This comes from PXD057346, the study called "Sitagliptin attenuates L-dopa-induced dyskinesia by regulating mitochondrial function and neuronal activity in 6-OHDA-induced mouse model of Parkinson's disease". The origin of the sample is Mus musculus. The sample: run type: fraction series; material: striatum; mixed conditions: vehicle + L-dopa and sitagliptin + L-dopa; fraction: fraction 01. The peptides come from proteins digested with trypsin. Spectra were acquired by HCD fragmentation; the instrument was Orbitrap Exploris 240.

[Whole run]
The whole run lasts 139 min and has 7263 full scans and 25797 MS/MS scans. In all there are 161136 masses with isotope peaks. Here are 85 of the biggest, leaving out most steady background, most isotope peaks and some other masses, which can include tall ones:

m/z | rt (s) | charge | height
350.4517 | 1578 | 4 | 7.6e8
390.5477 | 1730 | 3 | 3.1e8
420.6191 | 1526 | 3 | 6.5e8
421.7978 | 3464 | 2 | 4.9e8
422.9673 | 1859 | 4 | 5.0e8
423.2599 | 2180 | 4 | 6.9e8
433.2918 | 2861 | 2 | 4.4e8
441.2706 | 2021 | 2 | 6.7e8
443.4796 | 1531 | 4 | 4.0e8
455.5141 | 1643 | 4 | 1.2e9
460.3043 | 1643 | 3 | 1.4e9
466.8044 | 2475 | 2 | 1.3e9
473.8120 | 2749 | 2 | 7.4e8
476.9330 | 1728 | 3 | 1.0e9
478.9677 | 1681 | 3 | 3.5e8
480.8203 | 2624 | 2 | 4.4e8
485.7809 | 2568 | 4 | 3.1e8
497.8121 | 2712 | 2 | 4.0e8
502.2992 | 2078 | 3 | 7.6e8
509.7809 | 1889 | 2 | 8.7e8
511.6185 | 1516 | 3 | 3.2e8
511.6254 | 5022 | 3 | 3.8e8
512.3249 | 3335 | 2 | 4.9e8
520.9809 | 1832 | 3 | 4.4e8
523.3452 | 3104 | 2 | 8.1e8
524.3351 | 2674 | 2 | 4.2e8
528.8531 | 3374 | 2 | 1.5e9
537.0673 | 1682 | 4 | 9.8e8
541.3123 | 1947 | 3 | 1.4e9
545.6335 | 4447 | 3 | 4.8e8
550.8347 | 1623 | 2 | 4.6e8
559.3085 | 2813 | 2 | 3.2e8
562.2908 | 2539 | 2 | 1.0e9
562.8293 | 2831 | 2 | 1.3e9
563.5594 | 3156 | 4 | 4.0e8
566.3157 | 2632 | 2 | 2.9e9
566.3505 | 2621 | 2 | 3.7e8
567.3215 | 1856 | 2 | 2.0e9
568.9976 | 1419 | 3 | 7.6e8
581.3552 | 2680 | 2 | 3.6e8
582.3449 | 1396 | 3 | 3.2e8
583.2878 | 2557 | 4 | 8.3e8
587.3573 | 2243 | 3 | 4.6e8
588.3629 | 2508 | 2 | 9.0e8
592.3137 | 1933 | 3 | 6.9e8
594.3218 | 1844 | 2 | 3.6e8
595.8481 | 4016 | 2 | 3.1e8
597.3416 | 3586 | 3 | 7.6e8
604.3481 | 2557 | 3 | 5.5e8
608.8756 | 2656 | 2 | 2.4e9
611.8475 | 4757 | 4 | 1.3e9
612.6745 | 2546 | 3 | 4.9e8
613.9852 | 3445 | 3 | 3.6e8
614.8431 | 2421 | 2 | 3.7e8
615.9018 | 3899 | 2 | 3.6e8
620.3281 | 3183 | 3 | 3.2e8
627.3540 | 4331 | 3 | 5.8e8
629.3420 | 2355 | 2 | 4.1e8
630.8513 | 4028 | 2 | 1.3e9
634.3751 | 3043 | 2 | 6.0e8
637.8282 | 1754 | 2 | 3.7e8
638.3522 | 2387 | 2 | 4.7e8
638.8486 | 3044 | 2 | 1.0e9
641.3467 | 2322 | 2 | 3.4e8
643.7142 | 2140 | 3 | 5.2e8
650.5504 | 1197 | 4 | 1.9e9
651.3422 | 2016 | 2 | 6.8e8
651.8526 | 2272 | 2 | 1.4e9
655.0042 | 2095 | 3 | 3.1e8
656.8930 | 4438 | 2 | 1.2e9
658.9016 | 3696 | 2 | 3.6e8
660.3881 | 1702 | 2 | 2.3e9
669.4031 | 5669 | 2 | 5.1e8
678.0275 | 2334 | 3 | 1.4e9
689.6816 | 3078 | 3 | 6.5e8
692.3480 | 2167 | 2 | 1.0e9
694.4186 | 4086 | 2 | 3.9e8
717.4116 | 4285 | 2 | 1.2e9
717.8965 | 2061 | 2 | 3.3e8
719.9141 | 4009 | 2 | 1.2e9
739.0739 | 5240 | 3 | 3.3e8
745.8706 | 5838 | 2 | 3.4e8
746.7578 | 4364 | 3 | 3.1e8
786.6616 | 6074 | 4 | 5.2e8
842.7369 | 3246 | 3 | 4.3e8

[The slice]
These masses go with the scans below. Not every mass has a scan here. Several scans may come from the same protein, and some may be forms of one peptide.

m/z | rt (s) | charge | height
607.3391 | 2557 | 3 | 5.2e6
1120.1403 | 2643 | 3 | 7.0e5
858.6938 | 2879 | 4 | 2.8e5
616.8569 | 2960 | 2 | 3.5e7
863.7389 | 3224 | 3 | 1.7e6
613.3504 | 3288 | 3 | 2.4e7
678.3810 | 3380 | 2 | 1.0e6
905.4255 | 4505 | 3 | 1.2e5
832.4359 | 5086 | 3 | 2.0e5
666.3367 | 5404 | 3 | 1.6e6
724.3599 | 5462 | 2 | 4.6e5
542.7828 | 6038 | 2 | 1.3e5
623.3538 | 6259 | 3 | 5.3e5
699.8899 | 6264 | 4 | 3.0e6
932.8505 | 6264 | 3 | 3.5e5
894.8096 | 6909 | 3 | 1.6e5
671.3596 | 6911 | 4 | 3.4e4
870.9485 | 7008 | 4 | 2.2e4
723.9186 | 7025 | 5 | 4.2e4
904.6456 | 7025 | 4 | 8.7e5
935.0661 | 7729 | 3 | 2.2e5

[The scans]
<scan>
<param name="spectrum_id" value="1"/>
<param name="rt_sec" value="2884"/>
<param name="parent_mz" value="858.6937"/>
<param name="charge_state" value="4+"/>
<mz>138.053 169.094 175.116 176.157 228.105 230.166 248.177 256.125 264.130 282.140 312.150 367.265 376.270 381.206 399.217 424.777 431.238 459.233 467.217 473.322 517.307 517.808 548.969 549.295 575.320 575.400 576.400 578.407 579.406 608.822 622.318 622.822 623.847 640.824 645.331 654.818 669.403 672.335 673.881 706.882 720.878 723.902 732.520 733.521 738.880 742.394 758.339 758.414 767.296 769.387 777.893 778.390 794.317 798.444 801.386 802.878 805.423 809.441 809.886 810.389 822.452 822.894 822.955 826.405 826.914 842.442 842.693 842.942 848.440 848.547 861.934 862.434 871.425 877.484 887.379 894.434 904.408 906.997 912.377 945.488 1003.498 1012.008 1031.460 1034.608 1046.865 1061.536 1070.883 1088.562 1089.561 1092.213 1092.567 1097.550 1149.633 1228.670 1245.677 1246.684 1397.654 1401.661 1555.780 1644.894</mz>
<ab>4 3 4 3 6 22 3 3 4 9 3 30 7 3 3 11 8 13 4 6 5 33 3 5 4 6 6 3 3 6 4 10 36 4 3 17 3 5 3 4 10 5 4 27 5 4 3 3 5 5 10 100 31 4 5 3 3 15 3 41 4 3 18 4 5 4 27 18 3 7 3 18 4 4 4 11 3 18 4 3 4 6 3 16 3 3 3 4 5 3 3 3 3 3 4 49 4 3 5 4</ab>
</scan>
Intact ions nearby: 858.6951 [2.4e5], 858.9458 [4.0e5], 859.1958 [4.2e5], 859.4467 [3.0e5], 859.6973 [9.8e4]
Explained peaks:
376.270,y1
733.521,y2
367.265,y2^2+
848.547,y3
424.777,y3^2+
1034.608,y5
517.808,y5^2+
1149.633,y6
575.320,y6^2+
1246.684,y7
623.847,y7^2+
723.902,y9^2+
1644.894,y11
822.955,y11^2+
548.969,y11^3+
906.997,y13^2+
459.233,b3
654.818,b8^2+
810.389,b11^2+
894.434,b13^2+
1228.670,y7-H2O
758.339,b6-CH4SO
887.379,b7-CH4SO
1555.780,b11-CH4SO
801.386,b11-H2O^2+
431.238,a3
842.693,parent-CH4SO^4+
169.094,int. PA
312.150,int. PVD
399.217,int. PTTV
669.403,int. K(tmt)PVD
871.425,int. PDGEN(deam)K(tmt)
230.166,tag ion
842.942,parent-CH4SO^4+ isotope
Candidates:
- (tmt)-GGDM(ox)SEEK(tmt)PVDPAPTTVPDGEN(deam)K(tmt)K(tmt)	very likely
From: Thioredoxin-related transmembrane protein 2 (Tmx2, Q9D710)

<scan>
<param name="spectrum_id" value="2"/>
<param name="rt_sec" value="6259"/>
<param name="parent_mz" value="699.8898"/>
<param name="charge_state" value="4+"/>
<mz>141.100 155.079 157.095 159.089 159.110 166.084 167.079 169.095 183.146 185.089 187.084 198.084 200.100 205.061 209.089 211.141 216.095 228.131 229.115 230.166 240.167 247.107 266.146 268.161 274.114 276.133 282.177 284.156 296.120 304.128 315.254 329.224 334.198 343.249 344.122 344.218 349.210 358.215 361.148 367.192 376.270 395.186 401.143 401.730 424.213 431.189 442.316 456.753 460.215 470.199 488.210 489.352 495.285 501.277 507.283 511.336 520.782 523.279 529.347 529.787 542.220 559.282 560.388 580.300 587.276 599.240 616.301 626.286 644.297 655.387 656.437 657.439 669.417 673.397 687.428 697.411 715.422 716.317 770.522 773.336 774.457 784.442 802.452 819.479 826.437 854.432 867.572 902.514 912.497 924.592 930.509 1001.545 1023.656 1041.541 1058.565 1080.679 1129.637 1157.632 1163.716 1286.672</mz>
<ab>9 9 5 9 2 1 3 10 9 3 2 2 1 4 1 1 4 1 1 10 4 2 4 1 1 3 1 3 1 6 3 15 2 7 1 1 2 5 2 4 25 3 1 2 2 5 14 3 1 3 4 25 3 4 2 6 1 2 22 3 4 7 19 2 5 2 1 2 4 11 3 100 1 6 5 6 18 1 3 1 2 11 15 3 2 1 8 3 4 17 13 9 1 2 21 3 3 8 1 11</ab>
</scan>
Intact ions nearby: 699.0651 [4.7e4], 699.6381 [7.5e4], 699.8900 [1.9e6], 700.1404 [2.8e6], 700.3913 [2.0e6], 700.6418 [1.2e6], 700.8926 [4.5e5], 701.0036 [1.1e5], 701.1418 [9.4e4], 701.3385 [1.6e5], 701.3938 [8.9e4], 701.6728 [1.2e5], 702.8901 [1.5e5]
Explained peaks:
376.270,y1
489.352,y2
560.388,y3
657.439,y4
329.224,y4^2+
770.522,y5
867.572,y6
924.592,y7
1023.656,y8
1080.679,y9
343.249,b1
442.316,b2
529.347,b3
715.422,b4
802.452,b5
930.509,b6
1001.545,b7
1058.565,b8
1157.632,b9
1286.672,b10
1163.716,y10-CH4SO
511.336,b3-H2O
697.411,b4-H2O
784.442,b5-H2O
912.497,b6-H2O
1041.541,b8-NH3
315.254,a1
687.428,a4
774.457,a5
902.514,a6
1129.637,a9
141.100,int. PA-CO
155.079,int. GP
157.095,int. GV
167.079,int. PS-H2O
169.095,int. PA
183.146,int. PI-CO
185.089,int. PS
198.084,int. SQ-H2O
200.100,int. QA
205.061,int. M(ox)G
211.141,int. PI
216.095,int. SQ
228.131,int. AGV
229.115,int. VE
247.107,int. VM(ox)
266.146,int. PSV-H2O
268.161,int. GPI
274.114,int. SW
282.177,int. IPA
284.156,int. PSV
304.128,int. VM(ox)G
361.148,int. M(ox)GVG
431.189,int. PSVM(ox)
460.215,int. VSWS
488.210,int. PSVM(ox)G
587.276,int. PSVM(ox)GV
159.089,imm. W
230.166,tag ion
Candidates:
- (tmt)-IVSWSQAGVEPSVM(ox)GVGPIPAIK(tmt)	near certain
From: Acetyl-CoA acetyltransferase, cytosolic (Acat2, Q8CAY6)

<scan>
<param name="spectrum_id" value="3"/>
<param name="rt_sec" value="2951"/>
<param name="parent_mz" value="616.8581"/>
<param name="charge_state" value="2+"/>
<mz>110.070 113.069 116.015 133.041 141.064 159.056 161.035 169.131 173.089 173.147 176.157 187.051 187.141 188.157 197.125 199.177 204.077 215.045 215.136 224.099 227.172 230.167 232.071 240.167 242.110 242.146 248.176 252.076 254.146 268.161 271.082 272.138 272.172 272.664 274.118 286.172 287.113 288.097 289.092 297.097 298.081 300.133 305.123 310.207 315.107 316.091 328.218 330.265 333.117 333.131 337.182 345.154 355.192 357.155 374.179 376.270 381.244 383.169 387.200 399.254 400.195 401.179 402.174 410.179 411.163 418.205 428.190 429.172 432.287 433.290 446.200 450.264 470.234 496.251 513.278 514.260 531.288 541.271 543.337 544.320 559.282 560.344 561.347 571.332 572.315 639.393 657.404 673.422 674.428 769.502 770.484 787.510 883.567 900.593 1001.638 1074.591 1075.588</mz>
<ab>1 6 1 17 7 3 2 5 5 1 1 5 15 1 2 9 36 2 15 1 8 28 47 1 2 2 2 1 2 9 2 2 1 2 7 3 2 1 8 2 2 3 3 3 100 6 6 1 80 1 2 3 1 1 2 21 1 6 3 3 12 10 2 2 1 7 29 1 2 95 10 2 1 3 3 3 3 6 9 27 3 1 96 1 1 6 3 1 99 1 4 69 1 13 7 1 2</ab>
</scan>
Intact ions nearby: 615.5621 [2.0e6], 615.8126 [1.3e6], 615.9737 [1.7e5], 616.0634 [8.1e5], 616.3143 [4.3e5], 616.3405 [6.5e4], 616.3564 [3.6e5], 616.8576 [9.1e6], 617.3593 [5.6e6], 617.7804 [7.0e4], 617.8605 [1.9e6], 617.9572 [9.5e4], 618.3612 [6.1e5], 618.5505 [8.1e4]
Explained peaks:
376.270,y1
433.290,y2
561.347,y3
674.428,y4
787.510,y5
900.593,y6
1001.638,y7
232.071,b2
333.117,b3
446.200,b4
559.282,b5
543.337,y3-H2O
544.320,y3-NH3
657.404,y4-NH3
770.484,y5-NH3
883.567,y6-NH3
315.107,b3-H2O
428.190,b4-H2O
541.271,b5-H2O
133.041,a1
204.077,a2
305.123,a3
418.205,a4
531.288,a5
173.089,int. AT
187.141,int. TI-CO
197.125,int. TI-H2O
199.177,int. IL-CO
215.136,int. TI
227.172,int. IL
242.146,int. LQ
268.161,int. ATI-H2O
286.172,int. ATI
310.207,int. TIL-H2O
328.218,int. TIL
399.254,int. ATIL
230.167,tag ion
Candidates:
- C(cam)ATILLQGK(tmt)	near certain
From: Sodium/potassium-transporting ATPase subunit alpha-3 (Atp1a3, Q6PIC6)

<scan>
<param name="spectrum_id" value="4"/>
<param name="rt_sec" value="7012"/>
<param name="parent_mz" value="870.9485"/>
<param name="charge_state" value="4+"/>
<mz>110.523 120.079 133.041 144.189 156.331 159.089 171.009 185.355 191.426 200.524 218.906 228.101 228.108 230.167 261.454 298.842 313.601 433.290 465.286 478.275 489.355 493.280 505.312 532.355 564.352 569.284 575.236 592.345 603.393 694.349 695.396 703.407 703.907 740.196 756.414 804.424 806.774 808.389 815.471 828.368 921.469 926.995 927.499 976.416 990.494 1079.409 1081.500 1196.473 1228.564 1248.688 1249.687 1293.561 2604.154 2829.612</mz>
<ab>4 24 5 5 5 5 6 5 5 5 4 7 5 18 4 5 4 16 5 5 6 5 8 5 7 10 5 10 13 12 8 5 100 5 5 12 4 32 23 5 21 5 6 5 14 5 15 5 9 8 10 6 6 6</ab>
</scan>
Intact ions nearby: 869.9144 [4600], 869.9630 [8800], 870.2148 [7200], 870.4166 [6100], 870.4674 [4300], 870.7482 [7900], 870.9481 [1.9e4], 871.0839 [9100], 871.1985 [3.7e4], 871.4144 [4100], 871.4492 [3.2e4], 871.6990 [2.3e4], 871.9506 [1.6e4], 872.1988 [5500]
Explained peaks:
433.290,y2
532.355,y3
603.393,y4
815.471,y6
703.907,y12^2+
926.995,y16^2+
478.275,b2
694.349,b4
808.389,b5
921.469,b6
1081.500,b7
1228.564,b8
695.396,y12-NH3^2+
493.280,int. PPRAA
592.345,int. PPRAAV
120.079,imm. F
133.041,imm. C(cam)
230.167,tag ion
927.499,y16^2+ isotope
Candidates:
- (tmt)-FTTDNLC(cam)FVGLMSMIDPPRAAVPDAVGK(tmt)	very likely
From: Sodium/potassium-transporting ATPase subunit alpha-3 (Atp1a3, Q6PIC6)

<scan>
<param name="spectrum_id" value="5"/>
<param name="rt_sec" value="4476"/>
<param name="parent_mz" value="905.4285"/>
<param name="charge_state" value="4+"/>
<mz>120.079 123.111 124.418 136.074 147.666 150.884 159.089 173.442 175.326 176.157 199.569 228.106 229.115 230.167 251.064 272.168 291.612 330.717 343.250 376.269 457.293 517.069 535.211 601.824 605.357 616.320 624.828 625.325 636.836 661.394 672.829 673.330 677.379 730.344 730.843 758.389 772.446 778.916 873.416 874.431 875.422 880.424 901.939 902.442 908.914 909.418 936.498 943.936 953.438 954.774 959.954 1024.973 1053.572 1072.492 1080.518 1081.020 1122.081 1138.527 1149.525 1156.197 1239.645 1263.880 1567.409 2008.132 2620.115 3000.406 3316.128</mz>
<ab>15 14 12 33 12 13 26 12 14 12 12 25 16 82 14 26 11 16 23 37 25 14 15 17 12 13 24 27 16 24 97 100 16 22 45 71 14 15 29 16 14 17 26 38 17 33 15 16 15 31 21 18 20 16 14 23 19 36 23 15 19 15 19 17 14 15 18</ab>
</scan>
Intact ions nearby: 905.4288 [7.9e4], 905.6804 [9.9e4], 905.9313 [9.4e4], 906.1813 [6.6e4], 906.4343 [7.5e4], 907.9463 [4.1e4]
Explained peaks:
376.269,y1
330.717,y3^2+
1053.572,y6
1239.645,y7
901.939,y12^2+
1080.518,y15^2+
343.250,b1
457.293,b2
758.389,b4
873.416,b5
672.829,b9^2+
730.344,b10^2+
908.914,b13^2+
772.446,y4-NH3
1024.973,b15-H2O^2+
136.074,imm. Y
159.089,imm. W
230.167,tag ion
673.330,b9^2+ isotope
902.442,y12^2+ isotope
909.418,b13^2+ isotope
1081.020,y15^2+ isotope
Candidates:
- (tmt)-LNWDDRTVN(deam)DLEDSYGQQWTYEQRK(tmt)	very likely
From: Sodium/potassium-transporting ATPase subunit alpha-3 (Atp1a3, Q6PIC6)

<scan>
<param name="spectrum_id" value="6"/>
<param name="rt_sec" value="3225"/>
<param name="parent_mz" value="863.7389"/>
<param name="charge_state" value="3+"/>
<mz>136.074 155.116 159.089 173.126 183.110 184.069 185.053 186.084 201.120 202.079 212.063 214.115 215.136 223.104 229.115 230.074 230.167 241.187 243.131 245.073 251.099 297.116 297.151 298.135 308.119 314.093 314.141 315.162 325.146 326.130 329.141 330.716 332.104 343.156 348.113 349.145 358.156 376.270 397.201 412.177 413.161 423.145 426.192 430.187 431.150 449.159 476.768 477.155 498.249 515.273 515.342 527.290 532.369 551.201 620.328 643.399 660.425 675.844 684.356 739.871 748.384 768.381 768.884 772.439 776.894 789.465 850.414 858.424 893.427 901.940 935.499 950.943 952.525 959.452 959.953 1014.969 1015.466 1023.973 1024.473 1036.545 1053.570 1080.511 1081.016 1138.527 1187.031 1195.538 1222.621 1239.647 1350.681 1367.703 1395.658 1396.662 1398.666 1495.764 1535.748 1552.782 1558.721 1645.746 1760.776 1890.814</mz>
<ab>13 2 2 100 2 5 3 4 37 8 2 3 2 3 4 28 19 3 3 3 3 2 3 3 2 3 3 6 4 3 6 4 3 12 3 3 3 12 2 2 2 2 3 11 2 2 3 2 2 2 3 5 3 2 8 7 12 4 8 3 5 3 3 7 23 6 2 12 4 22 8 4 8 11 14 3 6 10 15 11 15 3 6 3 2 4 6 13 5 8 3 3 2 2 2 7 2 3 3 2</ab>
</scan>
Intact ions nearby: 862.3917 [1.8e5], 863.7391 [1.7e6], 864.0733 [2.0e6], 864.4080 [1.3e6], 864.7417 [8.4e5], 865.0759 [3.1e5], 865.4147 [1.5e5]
Compared with scan 5, this peptide measures about 1029.49 Da lighter. Shared peaks include that scan's y1, y3^2+, y6, y7, y12^2+ and y15^2+.
Explained peaks:
376.270,y1
532.369,y2
660.425,y3
330.716,y3^2+
789.465,y4
952.525,y5
476.768,y5^2+
1053.570,y6
527.290,y6^2+
1239.647,y7
620.328,y7^2+
1367.703,y8
684.356,y8^2+
1495.764,y9
748.384,y9^2+
1552.782,y10
776.894,y10^2+
858.424,y11^2+
901.940,y12^2+
959.452,y13^2+
1023.973,y14^2+
1080.511,y15^2+
201.120,b2
315.162,b3
430.187,b4
515.342,y2-NH3
643.399,y3-NH3
772.439,y4-NH3
935.499,y5-NH3
1036.545,y6-NH3
1222.621,y7-NH3
1350.681,y8-NH3
675.844,y8-NH3^2+
739.871,y9-NH3^2+
1535.748,y10-NH3
768.381,y10-NH3^2+
893.427,y12-NH3^2+
950.943,y13-NH3^2+
1014.969,y14-H2O^2+
1015.466,y14-NH3^2+
183.110,b2-H2O
297.151,b3-H2O
298.135,b3-NH3
412.177,b4-H2O
413.161,b4-NH3
173.126,a2
186.084,int. GQ
202.079,int. ND-CO
214.115,int. VN
215.136,int. LE-CO
223.104,int. SY-CO
229.115,int. DL
230.074,int. ND
243.131,int. LE
245.073,int. ED
251.099,int. SY
308.119,int. SYG
314.093,int. EDS-H2O
314.141,int. GQQ
329.141,int. VND
332.104,int. EDS
343.156,int. NDL
349.145,int. YGQ
358.156,int. DLE
423.145,int. DSYG
136.074,imm. Y
159.089,imm. W
230.167,tag ion
768.884,y10-NH3^2+ isotope
959.953,y13^2+ isotope
1024.473,y14^2+ isotope
1081.016,y15^2+ isotope
Candidates:
- TVNDLEDSYGQQWTYEQRK(tmt)	near certain
From: Sodium/potassium-transporting ATPase subunit alpha-3 (Atp1a3, Q6PIC6)

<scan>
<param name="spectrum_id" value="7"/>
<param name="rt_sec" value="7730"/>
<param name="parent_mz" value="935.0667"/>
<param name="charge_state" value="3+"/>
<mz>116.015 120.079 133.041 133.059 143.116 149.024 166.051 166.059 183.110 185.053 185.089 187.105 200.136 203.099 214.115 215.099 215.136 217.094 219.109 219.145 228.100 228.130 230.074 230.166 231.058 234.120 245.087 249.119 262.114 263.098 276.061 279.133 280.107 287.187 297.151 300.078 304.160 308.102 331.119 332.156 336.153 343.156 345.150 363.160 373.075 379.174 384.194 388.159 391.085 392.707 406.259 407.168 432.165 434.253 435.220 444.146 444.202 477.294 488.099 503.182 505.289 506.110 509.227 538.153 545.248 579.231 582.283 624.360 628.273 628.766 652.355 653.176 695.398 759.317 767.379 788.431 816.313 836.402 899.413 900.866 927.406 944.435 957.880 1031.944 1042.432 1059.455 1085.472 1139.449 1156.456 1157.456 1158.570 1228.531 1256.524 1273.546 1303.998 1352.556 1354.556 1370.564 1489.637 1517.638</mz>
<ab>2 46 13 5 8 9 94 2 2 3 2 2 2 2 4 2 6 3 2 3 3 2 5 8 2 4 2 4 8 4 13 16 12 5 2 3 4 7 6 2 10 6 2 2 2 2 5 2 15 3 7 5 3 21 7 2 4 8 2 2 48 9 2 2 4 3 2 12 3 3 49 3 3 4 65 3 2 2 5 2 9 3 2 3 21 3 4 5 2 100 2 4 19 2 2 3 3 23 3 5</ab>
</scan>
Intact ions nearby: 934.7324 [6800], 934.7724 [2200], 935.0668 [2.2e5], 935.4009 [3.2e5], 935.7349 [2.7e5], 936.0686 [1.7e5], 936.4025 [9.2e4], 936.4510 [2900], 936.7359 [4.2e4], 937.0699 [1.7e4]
Explained peaks:
166.051,y1
279.133,y2
336.153,y3
435.220,y4
582.283,y5
287.187,b1
434.253,b2
505.289,b3
652.355,b4
767.379,b5
927.406,b6
1042.432,b7
1157.456,b8
1256.524,b9
1370.564,b10
1517.638,b11
215.136,y2-CH4SO
1139.449,b8-H2O
1352.556,b10-H2O
406.259,a2
477.294,a3
624.360,a4
899.413,a6
1228.531,a9
1489.637,a11
185.089,int. TT-H2O
187.105,int. DV-CO
200.136,int. NL-CO
203.099,int. TT
214.115,int. VN
215.099,int. DV
219.109,int. FA
228.130,int. NL
230.074,int. DN
231.058,int. DD
234.120,int. NF-CO
249.119,int. FT
262.114,int. NF
263.098,int. FD
276.061,int. DC(cam)
280.107,int. C(cam)F-CO
304.160,int. FVG
308.102,int. C(cam)F
331.119,int. TDN
343.156,int. DNL
345.150,int. NFT-H2O
363.160,int. NFT
388.159,int. NLC(cam)
391.085,int. DC(cam)D
407.168,int. C(cam)FV
432.165,int. TTDN
444.202,int. TDNL
503.182,int. DNLC(cam)
506.110,int. DC(cam)DD
538.153,int. FDC(cam)D
120.079,imm. F
133.041,imm. C(cam)
230.166,tag ion
Candidates:
- (tmt)-GFAFDC(cam)DDVNFTTDNLC(cam)FVGLM(ox)	near certain
From: Sodium/potassium-transporting ATPase subunit alpha-3 (Atp1a3, Q6PIC6)

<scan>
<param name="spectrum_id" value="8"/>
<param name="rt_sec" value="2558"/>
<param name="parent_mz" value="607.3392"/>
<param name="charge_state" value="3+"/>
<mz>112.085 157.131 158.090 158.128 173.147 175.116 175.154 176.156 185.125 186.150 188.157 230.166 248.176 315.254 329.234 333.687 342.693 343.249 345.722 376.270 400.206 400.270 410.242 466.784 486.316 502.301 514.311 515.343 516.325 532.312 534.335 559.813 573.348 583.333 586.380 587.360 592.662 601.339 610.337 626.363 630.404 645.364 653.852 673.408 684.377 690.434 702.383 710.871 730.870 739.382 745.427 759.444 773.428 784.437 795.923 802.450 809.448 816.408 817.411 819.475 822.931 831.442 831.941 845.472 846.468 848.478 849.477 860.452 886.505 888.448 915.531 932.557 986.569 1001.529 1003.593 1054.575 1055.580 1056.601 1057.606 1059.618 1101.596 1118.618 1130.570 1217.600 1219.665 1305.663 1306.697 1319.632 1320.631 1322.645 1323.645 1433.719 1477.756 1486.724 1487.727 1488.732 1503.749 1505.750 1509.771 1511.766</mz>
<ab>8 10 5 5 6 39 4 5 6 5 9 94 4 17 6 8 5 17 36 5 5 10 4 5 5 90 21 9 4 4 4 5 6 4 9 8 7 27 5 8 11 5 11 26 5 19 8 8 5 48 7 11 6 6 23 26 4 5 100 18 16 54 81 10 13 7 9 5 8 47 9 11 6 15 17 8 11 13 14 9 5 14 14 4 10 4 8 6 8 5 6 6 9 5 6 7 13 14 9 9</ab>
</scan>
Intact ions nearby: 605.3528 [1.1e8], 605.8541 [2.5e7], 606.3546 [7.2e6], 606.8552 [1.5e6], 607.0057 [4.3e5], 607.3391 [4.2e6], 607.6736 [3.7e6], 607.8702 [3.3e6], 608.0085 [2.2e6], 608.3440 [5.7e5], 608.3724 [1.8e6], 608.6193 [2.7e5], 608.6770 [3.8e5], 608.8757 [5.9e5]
Explained peaks:
175.116,y1
690.434,y4
345.722,y4^2+
819.475,y5
410.242,y5^2+
932.557,y6
466.784,y6^2+
1003.593,y7
502.301,y7^2+
1118.618,y8
559.813,y8^2+
1219.665,y9
610.337,y9^2+
1306.697,y10
653.852,y10^2+
710.871,y11^2+
1477.756,y12
739.382,y12^2+
343.249,b1
400.270,b2
514.311,b3
601.339,b4
702.383,b5
817.411,b6
888.448,b7
1001.529,b8
1130.570,b9
1217.600,b10
158.090,y1-NH3
515.343,y2-NH3
586.380,y3-NH3
673.408,y4-NH3
802.450,y5-NH3
915.531,y6-NH3
986.569,y7-NH3
1101.596,y8-NH3
730.870,y12-NH3^2+
583.333,b4-H2O
684.377,b5-H2O
315.254,a1
486.316,a3
573.348,a4
860.452,a7
157.131,int. AL-CO
185.125,int. AL
516.325,int. SAK(tmt)
645.364,int. ESAK(tmt)
112.085,imm. R-NH3
230.166,tag ion
Candidates:
- (tmt)-LGNSTDALESAK(tmt)R	near certain
From: Peroxisomal membrane protein 11B (Pex11b, Q9Z210)

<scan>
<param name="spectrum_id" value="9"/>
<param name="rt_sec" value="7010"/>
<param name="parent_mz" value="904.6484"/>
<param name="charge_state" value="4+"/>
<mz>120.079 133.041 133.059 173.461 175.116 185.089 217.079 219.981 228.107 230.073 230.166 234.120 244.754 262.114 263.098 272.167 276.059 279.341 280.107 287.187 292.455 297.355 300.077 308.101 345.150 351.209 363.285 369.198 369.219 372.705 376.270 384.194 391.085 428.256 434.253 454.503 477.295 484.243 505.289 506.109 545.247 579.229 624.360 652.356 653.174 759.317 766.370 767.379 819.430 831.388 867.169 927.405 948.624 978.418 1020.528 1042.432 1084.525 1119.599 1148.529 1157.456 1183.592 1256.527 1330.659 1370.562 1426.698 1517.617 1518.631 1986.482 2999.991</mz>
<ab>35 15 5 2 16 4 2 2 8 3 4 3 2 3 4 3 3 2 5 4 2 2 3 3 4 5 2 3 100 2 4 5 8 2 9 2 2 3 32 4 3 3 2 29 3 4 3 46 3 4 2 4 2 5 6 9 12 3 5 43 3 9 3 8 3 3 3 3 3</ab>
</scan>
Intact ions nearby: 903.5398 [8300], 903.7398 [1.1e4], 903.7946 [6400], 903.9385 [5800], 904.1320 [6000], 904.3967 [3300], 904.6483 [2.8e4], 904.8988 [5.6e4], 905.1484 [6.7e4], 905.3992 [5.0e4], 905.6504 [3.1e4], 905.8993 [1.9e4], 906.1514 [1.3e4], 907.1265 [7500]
Relative to scan 7, the neutral mass is about 812.39 Da heavier. Recurring here: that scan's b3, b4, b5, b6, b7, b8, b9 and b10. Shifted by that mass: that scan's y1 to 978.418 (y8 here), y3 to 1148.529 (y10 here).
Explained peaks:
175.116,y1
272.167,y2
369.219,y3
484.243,y4
831.388,y7
978.418,y8
1148.529,y10
287.187,b1
434.253,b2
505.289,b3
652.356,b4
767.379,b5
927.405,b6
1042.432,b7
1157.456,b8
1256.527,b9
1370.562,b10
351.209,y3-H2O
1084.525,y10-CH4SO
1183.592,y11-CH4SO
1330.659,y12-CH4SO
477.295,a3
624.360,a4
217.079,int. TD
230.073,int. DN
234.120,int. NF-CO
262.114,int. NF
263.098,int. FD
276.059,int. DC(cam)
280.107,int. C(cam)F-CO
308.101,int. C(cam)F
391.085,int. DC(cam)D
506.109,int. DC(cam)DD
120.079,imm. F
133.041,imm. C(cam)
230.166,tag ion
Candidates:
- (tmt)-GFAFDC(cam)DDVNFTTDNLC(cam)FVGLM(ox)SM(ox)IDPPR	near certain
From: Sodium/potassium-transporting ATPase subunit alpha-3 (Atp1a3, Q6PIC6)

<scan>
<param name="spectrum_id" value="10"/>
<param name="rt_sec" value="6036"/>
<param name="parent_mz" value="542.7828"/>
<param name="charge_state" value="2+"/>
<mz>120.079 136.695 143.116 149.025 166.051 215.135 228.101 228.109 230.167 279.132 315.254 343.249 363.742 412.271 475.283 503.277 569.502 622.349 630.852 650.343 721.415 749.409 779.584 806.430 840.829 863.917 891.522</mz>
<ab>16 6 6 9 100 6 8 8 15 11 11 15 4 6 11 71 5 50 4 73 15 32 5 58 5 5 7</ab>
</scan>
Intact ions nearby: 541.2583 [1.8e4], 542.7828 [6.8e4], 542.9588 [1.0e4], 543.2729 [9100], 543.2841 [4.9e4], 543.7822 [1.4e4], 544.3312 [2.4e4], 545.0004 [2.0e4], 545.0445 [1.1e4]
Explained peaks:
166.051,y1
279.132,y2
343.249,b1
503.277,b2
650.343,b3
749.409,b4
806.430,b5
215.135,y2-CH4SO
315.254,a1
475.283,a2
622.349,a3
721.415,a4
120.079,imm. F
230.167,tag ion
Candidates:
- (tmt)-LC(cam)FVGLM(ox)	near certain
From: Sodium/potassium-transporting ATPase subunit alpha-3 (Atp1a3, Q6PIC6) (or a close relative)

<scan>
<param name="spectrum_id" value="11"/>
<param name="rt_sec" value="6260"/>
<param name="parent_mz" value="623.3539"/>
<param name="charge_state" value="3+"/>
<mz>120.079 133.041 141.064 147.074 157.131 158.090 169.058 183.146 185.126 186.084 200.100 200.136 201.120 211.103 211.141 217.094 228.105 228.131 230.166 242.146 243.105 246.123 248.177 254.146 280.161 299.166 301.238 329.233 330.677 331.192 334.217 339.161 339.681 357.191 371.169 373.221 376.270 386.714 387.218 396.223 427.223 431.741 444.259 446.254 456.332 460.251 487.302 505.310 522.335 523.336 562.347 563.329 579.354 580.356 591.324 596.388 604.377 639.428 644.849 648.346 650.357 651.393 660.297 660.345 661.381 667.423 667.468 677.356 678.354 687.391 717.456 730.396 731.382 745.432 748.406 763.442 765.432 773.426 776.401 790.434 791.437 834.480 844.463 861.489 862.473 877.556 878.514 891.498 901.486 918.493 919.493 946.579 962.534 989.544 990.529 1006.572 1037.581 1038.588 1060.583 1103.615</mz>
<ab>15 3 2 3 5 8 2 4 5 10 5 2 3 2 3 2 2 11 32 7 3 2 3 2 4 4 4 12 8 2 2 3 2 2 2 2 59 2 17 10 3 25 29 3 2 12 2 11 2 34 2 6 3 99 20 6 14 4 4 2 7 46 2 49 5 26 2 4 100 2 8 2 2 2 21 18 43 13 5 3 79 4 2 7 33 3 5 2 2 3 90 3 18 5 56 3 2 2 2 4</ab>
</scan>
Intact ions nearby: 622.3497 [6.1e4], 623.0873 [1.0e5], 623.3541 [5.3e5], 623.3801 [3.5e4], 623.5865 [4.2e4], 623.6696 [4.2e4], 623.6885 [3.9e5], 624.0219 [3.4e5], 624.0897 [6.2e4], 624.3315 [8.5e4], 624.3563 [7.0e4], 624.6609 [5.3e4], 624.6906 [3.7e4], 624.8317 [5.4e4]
Explained peaks:
376.270,y1
523.336,y2
580.356,y3
651.393,y4
765.432,y5
878.514,y6
1006.572,y8
329.233,b1
444.259,b2
591.324,b3
678.354,b4
791.437,b5
862.473,b6
919.493,b7
990.529,b8
1103.615,b9
562.347,y3-H2O
748.406,y5-NH3
861.489,y6-NH3
989.544,y8-NH3
1060.583,y9-NH3
660.345,b4-H2O
773.426,b5-H2O
844.463,b6-H2O
901.486,b7-H2O
301.238,a1
563.329,a3
650.357,a4
763.442,a5
834.480,a6
891.498,a7
962.534,a8
157.131,int. LA-CO
158.090,int. NA-CO
185.126,int. LA
186.084,int. NA
200.100,int. AGA
200.136,int. LN-CO
201.120,int. SL
228.131,int. LN
242.146,int. LAG
243.105,int. NAG
299.166,int. ALN
120.079,imm. F
230.166,tag ion
Candidates:
- (tmt)-VDFSLAGALNAGFK(tmt)	near certain
From: Glial fibrillary acidic protein (Gfap, P03995)

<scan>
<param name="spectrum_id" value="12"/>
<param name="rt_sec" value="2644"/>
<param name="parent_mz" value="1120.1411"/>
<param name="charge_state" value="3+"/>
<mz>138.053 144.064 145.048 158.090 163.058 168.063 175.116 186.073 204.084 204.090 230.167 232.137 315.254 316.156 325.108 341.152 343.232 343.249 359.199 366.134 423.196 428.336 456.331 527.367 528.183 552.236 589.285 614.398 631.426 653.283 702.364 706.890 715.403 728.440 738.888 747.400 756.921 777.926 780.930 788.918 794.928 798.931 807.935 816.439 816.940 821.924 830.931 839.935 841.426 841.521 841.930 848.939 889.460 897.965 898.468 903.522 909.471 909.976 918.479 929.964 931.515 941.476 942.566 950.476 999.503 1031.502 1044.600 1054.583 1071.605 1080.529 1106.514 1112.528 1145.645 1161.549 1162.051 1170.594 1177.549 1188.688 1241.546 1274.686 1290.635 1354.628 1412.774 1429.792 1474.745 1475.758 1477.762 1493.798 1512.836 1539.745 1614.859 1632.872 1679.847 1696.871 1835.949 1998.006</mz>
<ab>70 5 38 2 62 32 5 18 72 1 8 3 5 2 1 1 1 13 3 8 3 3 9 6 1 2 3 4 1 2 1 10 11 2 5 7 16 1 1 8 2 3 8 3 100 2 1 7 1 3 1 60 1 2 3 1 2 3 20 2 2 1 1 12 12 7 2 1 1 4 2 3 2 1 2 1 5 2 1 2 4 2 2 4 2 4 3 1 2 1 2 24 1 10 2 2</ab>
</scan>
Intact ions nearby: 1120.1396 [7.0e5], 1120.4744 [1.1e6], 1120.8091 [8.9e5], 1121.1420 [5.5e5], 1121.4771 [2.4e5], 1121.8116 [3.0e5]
Explained peaks:
175.116,y1
423.196,y3
552.236,y4
653.283,y5
343.249,b1
456.331,b2
527.367,b3
614.398,b4
728.440,b5
841.521,b6
942.566,b7
1071.605,b8
158.090,y1-NH3
359.199,y3-CH4SO
589.285,y5-CH4SO
702.364,y6-CH4SO
1054.583,b8-NH3
315.254,a1
428.336,a2
138.053,HexNAc fragment
144.064,HexNAc fragment
168.063,HexNAc-2H2O
186.073,HexNAc-H2O
366.134,HexHexNAc
528.183,Hex2HexNAc
747.400,Y0^2+
848.939,Y1^2+
950.476,Y2^2+
1031.502,Y3^2+
1112.528,Y4^2+
1493.798,Y0
1696.871,Y1
230.167,tag ion
Candidates:
- (tmt)-LIASNITETM(ox)R plus an N-glycan near 1865 Da; its composition is open	very likely
From: NPC intracellular cholesterol transporter 1 (Npc1, O35604)

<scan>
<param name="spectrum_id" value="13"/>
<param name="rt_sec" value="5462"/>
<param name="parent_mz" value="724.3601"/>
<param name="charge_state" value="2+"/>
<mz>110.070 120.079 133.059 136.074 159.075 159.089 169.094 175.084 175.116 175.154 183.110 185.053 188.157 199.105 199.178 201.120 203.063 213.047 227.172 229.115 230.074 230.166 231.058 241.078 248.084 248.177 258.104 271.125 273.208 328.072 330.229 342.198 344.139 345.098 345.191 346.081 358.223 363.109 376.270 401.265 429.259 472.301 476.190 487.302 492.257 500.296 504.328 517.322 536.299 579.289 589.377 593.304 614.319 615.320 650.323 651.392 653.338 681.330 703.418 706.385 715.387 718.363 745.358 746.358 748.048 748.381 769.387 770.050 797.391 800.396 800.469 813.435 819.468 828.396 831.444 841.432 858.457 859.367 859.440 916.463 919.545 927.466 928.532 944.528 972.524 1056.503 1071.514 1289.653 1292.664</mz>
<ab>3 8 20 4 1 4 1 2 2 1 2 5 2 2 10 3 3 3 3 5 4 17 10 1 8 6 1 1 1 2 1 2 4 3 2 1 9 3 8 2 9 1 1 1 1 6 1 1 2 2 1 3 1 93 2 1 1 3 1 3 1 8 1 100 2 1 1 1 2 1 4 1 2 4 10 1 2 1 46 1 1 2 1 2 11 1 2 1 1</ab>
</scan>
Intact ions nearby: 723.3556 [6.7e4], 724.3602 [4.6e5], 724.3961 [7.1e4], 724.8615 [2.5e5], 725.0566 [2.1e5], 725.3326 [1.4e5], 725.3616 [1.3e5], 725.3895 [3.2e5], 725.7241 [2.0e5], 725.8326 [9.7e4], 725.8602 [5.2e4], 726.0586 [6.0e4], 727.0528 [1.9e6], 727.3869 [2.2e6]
Explained peaks:
133.059,y1
248.084,y2
363.109,y3
476.190,y4
358.223,b1
429.259,b2
500.296,b3
615.320,b4
746.358,b5
859.440,b6
972.524,b7
230.074,y2-H2O
231.058,y2-NH3
345.098,y3-H2O
346.081,y3-NH3
841.432,b6-H2O
330.229,a1
401.265,a2
472.301,a3
718.363,a5
831.444,a6
944.528,a7
199.178,int. IL-CO
201.120,int. LD-CO
227.172,int. IL
229.115,int. LD
258.104,int. AAD
342.198,int. LLD
344.139,int. LDD
230.166,tag ion
Candidates:
- (tmt)-QAADMILLDDN	near certain
From: Sodium/potassium-transporting ATPase subunit alpha-3 (Atp1a3, Q6PIC6) (or a close relative)

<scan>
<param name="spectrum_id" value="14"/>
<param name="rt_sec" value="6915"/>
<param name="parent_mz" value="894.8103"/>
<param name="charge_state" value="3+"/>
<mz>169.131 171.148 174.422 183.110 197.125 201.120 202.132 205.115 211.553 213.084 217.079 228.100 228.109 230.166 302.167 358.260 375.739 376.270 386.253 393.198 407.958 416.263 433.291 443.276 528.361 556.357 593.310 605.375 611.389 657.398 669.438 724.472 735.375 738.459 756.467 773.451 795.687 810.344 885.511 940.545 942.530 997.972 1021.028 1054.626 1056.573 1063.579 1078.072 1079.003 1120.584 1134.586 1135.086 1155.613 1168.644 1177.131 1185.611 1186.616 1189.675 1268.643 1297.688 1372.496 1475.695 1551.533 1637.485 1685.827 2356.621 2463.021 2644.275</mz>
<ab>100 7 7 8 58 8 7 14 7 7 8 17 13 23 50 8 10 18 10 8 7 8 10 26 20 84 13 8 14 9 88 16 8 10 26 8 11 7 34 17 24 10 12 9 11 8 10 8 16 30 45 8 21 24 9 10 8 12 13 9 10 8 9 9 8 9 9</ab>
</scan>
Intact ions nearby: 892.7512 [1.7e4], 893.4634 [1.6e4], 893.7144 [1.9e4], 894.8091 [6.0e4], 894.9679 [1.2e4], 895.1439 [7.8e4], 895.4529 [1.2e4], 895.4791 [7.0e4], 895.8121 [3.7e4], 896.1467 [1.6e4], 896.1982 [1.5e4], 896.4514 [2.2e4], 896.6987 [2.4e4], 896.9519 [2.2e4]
Explained peaks:
205.115,y2
302.167,y3
940.545,y9
1168.644,y11
1297.688,y12
1120.584,y21^2+
386.253,b2
443.276,b3
556.357,b4
669.438,b5
756.467,b6
885.511,b7
942.530,b8
1056.573,b9
1185.611,b10
1021.028,b18^2+
1134.586,b20^2+
738.459,b6-H2O
1268.643,b11-H2O
358.260,a2
528.361,a4
169.131,int. PV-CO
183.110,int. IS-H2O
197.125,int. PV
201.120,int. IS
217.079,int. SE
230.166,tag ion
1135.086,b20^2+ isotope
1186.616,b10 isotope
Candidates:
- (tmt)-GVGIISEGNETVEDIAARLNIPVS	near certain
From: Sodium/potassium-transporting ATPase subunit alpha-3 (Atp1a3, Q6PIC6) (or a close relative)

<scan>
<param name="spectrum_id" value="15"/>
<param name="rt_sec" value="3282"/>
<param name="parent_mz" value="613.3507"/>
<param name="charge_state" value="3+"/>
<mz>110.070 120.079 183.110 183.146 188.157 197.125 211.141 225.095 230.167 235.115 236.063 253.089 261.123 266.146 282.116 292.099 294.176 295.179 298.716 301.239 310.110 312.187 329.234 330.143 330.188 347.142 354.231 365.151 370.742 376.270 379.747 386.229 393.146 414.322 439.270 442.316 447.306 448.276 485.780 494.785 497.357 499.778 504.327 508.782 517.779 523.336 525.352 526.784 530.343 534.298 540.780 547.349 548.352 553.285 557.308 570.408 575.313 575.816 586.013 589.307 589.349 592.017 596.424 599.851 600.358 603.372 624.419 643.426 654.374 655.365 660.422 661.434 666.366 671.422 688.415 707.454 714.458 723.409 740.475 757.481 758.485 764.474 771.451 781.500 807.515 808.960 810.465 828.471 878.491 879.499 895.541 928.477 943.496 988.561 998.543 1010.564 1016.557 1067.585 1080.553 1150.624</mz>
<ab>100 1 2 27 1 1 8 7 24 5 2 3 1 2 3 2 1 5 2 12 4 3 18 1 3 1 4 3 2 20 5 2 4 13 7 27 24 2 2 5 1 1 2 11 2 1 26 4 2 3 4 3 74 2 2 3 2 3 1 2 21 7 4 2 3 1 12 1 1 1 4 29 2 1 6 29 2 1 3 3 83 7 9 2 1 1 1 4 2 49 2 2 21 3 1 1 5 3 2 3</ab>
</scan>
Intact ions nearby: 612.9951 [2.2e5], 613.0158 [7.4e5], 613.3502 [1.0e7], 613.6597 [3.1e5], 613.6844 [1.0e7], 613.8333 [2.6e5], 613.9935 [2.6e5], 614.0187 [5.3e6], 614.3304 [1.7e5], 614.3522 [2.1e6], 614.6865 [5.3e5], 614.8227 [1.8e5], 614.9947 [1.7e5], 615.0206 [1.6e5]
Explained peaks:
376.270,y1
447.306,y2
548.352,y3
661.434,y4
758.485,y5
379.747,y5^2+
895.541,y6
448.276,y6^2+
1010.564,y7
1067.585,y8
534.298,y8^2+
1150.624,y9
575.816,y9^2+
329.234,b1
442.316,b2
589.349,b3
688.415,b4
771.451,b5
828.471,b6
943.496,b7
1080.553,b8
540.780,b8^2+
589.307,b9^2+
530.343,y3-H2O
643.426,y4-H2O
740.475,y5-H2O
370.742,y5-H2O^2+
439.270,y6-H2O^2+
525.352,b3-CH4SO
624.419,b4-CH4SO
707.454,b5-CH4SO
764.474,b6-CH4SO
810.465,b6-H2O
879.499,b7-CH4SO
1016.557,b8-CH4SO
301.239,a1
414.322,a2
660.422,a4
592.017,parent-CH4SO^3+
183.110,int. VT(-h2o)
183.146,int. PI-CO
211.141,int. PI
225.095,int. DH-CO
235.115,int. HP
253.089,int. DH
261.123,int. IM(ox)
294.176,int. PIT-H2O
310.110,int. GDH
312.187,int. PIT
330.143,int. M(ox)VT(-h2o)
393.146,int. T(-h2o)GDH
110.070,imm. H
230.167,tag ion
Candidates:
- (tmt)-VIM(ox)VT(-h2o)GDHPITAK(tmt)	very likely
From: Sodium/potassium-transporting ATPase subunit alpha-3 (Atp1a3, Q6PIC6) (or a close relative)

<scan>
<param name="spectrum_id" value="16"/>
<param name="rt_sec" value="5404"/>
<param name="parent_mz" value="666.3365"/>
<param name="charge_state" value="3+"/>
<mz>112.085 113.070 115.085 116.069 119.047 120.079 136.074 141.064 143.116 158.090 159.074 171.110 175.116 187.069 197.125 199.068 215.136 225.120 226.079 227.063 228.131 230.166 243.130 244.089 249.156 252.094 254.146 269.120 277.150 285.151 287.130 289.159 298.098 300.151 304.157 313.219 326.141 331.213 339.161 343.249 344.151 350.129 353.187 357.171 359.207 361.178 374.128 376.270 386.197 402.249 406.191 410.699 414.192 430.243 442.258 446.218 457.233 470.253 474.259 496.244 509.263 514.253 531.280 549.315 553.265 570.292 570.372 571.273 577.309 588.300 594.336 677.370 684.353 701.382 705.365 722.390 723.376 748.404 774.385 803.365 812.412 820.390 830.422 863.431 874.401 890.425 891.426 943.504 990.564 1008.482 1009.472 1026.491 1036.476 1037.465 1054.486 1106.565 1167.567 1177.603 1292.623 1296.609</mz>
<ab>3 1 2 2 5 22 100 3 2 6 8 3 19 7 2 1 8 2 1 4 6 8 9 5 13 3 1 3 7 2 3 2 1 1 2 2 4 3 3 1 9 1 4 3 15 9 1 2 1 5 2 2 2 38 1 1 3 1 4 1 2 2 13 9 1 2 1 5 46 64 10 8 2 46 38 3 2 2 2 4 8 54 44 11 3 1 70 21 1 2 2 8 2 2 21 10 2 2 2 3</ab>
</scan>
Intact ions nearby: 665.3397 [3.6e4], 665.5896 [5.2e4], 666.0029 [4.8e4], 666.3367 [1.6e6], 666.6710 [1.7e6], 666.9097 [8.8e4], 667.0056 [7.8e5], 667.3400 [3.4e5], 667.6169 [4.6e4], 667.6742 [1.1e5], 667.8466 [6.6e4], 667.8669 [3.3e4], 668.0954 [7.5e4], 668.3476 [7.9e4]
Explained peaks:
175.116,y1
304.157,y2
361.178,y3
474.259,y4
531.280,y5
588.300,y6
701.382,y7
830.422,y8
943.504,y9
1106.565,y10
1177.603,y11
1292.623,y12
359.207,b1
430.243,b2
577.309,b3
705.365,b4
820.390,b5
891.426,b6
1054.486,b7
1167.567,b8
1296.609,b9
158.090,y1-NH3
287.130,y2-NH3
344.151,y3-NH3
457.233,y4-NH3
514.253,y5-NH3
570.292,y6-H2O
571.273,y6-NH3
684.353,y7-NH3
812.412,y8-H2O
803.365,b5-NH3
874.401,b6-NH3
1036.476,b7-H2O
1037.465,b7-NH3
331.213,a1
402.249,a2
549.315,a3
677.370,a4
863.431,a6
1026.491,a7
143.116,int. LG-CO
159.074,int. N(deam)A-CO
171.110,int. LG
187.069,int. N(deam)A
215.136,int. LE-CO
225.120,int. LE-H2O
228.131,int. LGG
243.130,int. LE
244.089,int. QN(deam)
249.156,int. YL-CO
277.150,int. YL
285.151,int. GGLG
300.151,int. ELG
350.129,int. N(deam)AY
357.171,int. ELGG
406.191,int. YLE
112.085,imm. R-NH3
120.079,imm. F
136.074,imm. Y
230.166,tag ion
Candidates:
- (tmt)-EAFQN(deam)AYLELGGLGER	near certain
From: Sodium/potassium-transporting ATPase subunit alpha-3 (Atp1a3, Q6PIC6)

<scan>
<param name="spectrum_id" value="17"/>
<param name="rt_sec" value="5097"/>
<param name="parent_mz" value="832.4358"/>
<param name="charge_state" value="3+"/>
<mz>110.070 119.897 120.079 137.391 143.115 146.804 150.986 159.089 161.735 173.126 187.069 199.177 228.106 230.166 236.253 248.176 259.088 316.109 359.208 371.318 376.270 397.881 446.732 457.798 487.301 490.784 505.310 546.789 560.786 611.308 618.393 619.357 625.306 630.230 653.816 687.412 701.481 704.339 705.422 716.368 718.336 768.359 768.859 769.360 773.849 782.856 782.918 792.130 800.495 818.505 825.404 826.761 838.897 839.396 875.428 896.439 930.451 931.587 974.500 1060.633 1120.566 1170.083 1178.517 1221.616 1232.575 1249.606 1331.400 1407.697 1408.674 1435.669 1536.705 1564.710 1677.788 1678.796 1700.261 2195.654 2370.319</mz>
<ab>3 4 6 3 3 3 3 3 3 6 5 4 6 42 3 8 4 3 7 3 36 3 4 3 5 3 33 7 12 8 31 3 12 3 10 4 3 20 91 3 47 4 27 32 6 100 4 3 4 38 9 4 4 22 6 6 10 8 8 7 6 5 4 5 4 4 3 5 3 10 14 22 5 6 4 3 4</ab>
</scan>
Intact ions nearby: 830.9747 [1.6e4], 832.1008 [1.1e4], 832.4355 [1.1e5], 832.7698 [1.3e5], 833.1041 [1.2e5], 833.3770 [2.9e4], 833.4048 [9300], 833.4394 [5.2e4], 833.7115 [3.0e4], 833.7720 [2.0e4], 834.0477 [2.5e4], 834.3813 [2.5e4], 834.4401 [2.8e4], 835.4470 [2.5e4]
Explained peaks:
376.270,y1
505.310,y2
618.393,y3
705.422,y4
818.505,y5
931.587,y6
1060.633,y7
359.208,b1
446.732,b5^2+
1120.566,b7
560.786,b7^2+
1249.606,b8
625.306,b8^2+
653.816,b9^2+
1435.669,b10
718.336,b10^2+
1564.710,b11
782.856,b11^2+
1677.788,b12
839.396,b12^2+
487.301,y2-H2O
687.412,y4-H2O
800.495,y5-H2O
875.428,b5-NH3
974.500,b6-NH3
1232.575,b8-NH3
773.849,b11-H2O^2+
930.451,b14-H2O^2+
1221.616,a8
1536.705,a11
826.761,parent-NH3^3+
187.069,int. EG
259.088,int. EE
316.109,int. EEG
120.079,imm. F
230.166,tag ion
1678.796,b12 isotope
Candidates:
- (tmt)-EFRETVEEGEEIISLEK(tmt)	near certain
From: Nuclear autoantigenic sperm protein (Nasp, Q99MD9)

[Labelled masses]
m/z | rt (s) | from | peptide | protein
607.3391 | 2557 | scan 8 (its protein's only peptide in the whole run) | (tmt)-LGNSTDALESAK(tmt)R | Pex11b (rests on one peptide)
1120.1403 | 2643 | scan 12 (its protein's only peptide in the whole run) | (tmt)-LIASNITETM(ox)R, glycosylated (about 1865 Da of glycan, composition uncertain) | Npc1 (rests on one peptide)
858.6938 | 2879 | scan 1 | (tmt)-GGDM(ox)SEEK(tmt)PVDPAPTTVPDGEN(deam)K(tmt)K(tmt) | Tmx2
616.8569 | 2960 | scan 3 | C(cam)ATILLQGK(tmt) | Atp1a3
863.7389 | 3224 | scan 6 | TVNDLEDSYGQQWTYEQRK(tmt) | Atp1a3
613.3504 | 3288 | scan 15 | (tmt)-VIM(ox)VT(-h2o)GDHPITAK(tmt) | Atp1a3 (or a close relative)
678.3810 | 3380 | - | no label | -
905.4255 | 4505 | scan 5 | (tmt)-LNWDDRTVN(deam)DLEDSYGQQWTYEQRK(tmt) | Atp1a3
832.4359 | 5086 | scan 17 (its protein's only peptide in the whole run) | (tmt)-EFRETVEEGEEIISLEK(tmt) | Nasp (rests on one peptide)
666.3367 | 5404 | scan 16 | (tmt)-EAFQN(deam)AYLELGGLGER | Atp1a3
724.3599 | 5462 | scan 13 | (tmt)-QAADMILLDDN | Atp1a3 (or a close relative)
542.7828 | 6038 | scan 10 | (tmt)-LC(cam)FVGLM(ox) | Atp1a3 (or a close relative)
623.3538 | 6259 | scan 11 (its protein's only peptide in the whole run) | (tmt)-VDFSLAGALNAGFK(tmt) | Gfap (rests on one peptide)
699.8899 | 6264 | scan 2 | (tmt)-IVSWSQAGVEPSVM(ox)GVGPIPAIK(tmt) | Acat2
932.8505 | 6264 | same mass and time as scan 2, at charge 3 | (tmt)-IVSWSQAGVEPSVM(ox)GVGPIPAIK(tmt) | Acat2
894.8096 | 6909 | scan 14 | (tmt)-GVGIISEGNETVEDIAARLNIPVS | Atp1a3 (or a close relative)
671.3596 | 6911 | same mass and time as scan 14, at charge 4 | (tmt)-GVGIISEGNETVEDIAARLNIPVS | Atp1a3 (or a close relative)
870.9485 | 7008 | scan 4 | (tmt)-FTTDNLC(cam)FVGLMSMIDPPRAAVPDAVGK(tmt) | Atp1a3
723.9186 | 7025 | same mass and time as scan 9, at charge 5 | (tmt)-GFAFDC(cam)DDVNFTTDNLC(cam)FVGLM(ox)SM(ox)IDPPR | Atp1a3
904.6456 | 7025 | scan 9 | (tmt)-GFAFDC(cam)DDVNFTTDNLC(cam)FVGLM(ox)SM(ox)IDPPR | Atp1a3
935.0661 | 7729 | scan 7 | (tmt)-GFAFDC(cam)DDVNFTTDNLC(cam)FVGLM(ox) | Atp1a3

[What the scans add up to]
- Scans 3, 4, 5, 6, 7, 9, 10, 13, 14, 15 and 16: 11 peptides of Sodium/potassium-transporting ATPase subunit alpha-3 (Atp1a3, Q6PIC6). These scans cover residues 508-516, 526-541, 558-595, 603-615, 620-643, 734-744 and 878-902 of its 1013 residues. 4 of the peptides could also come from a close relative.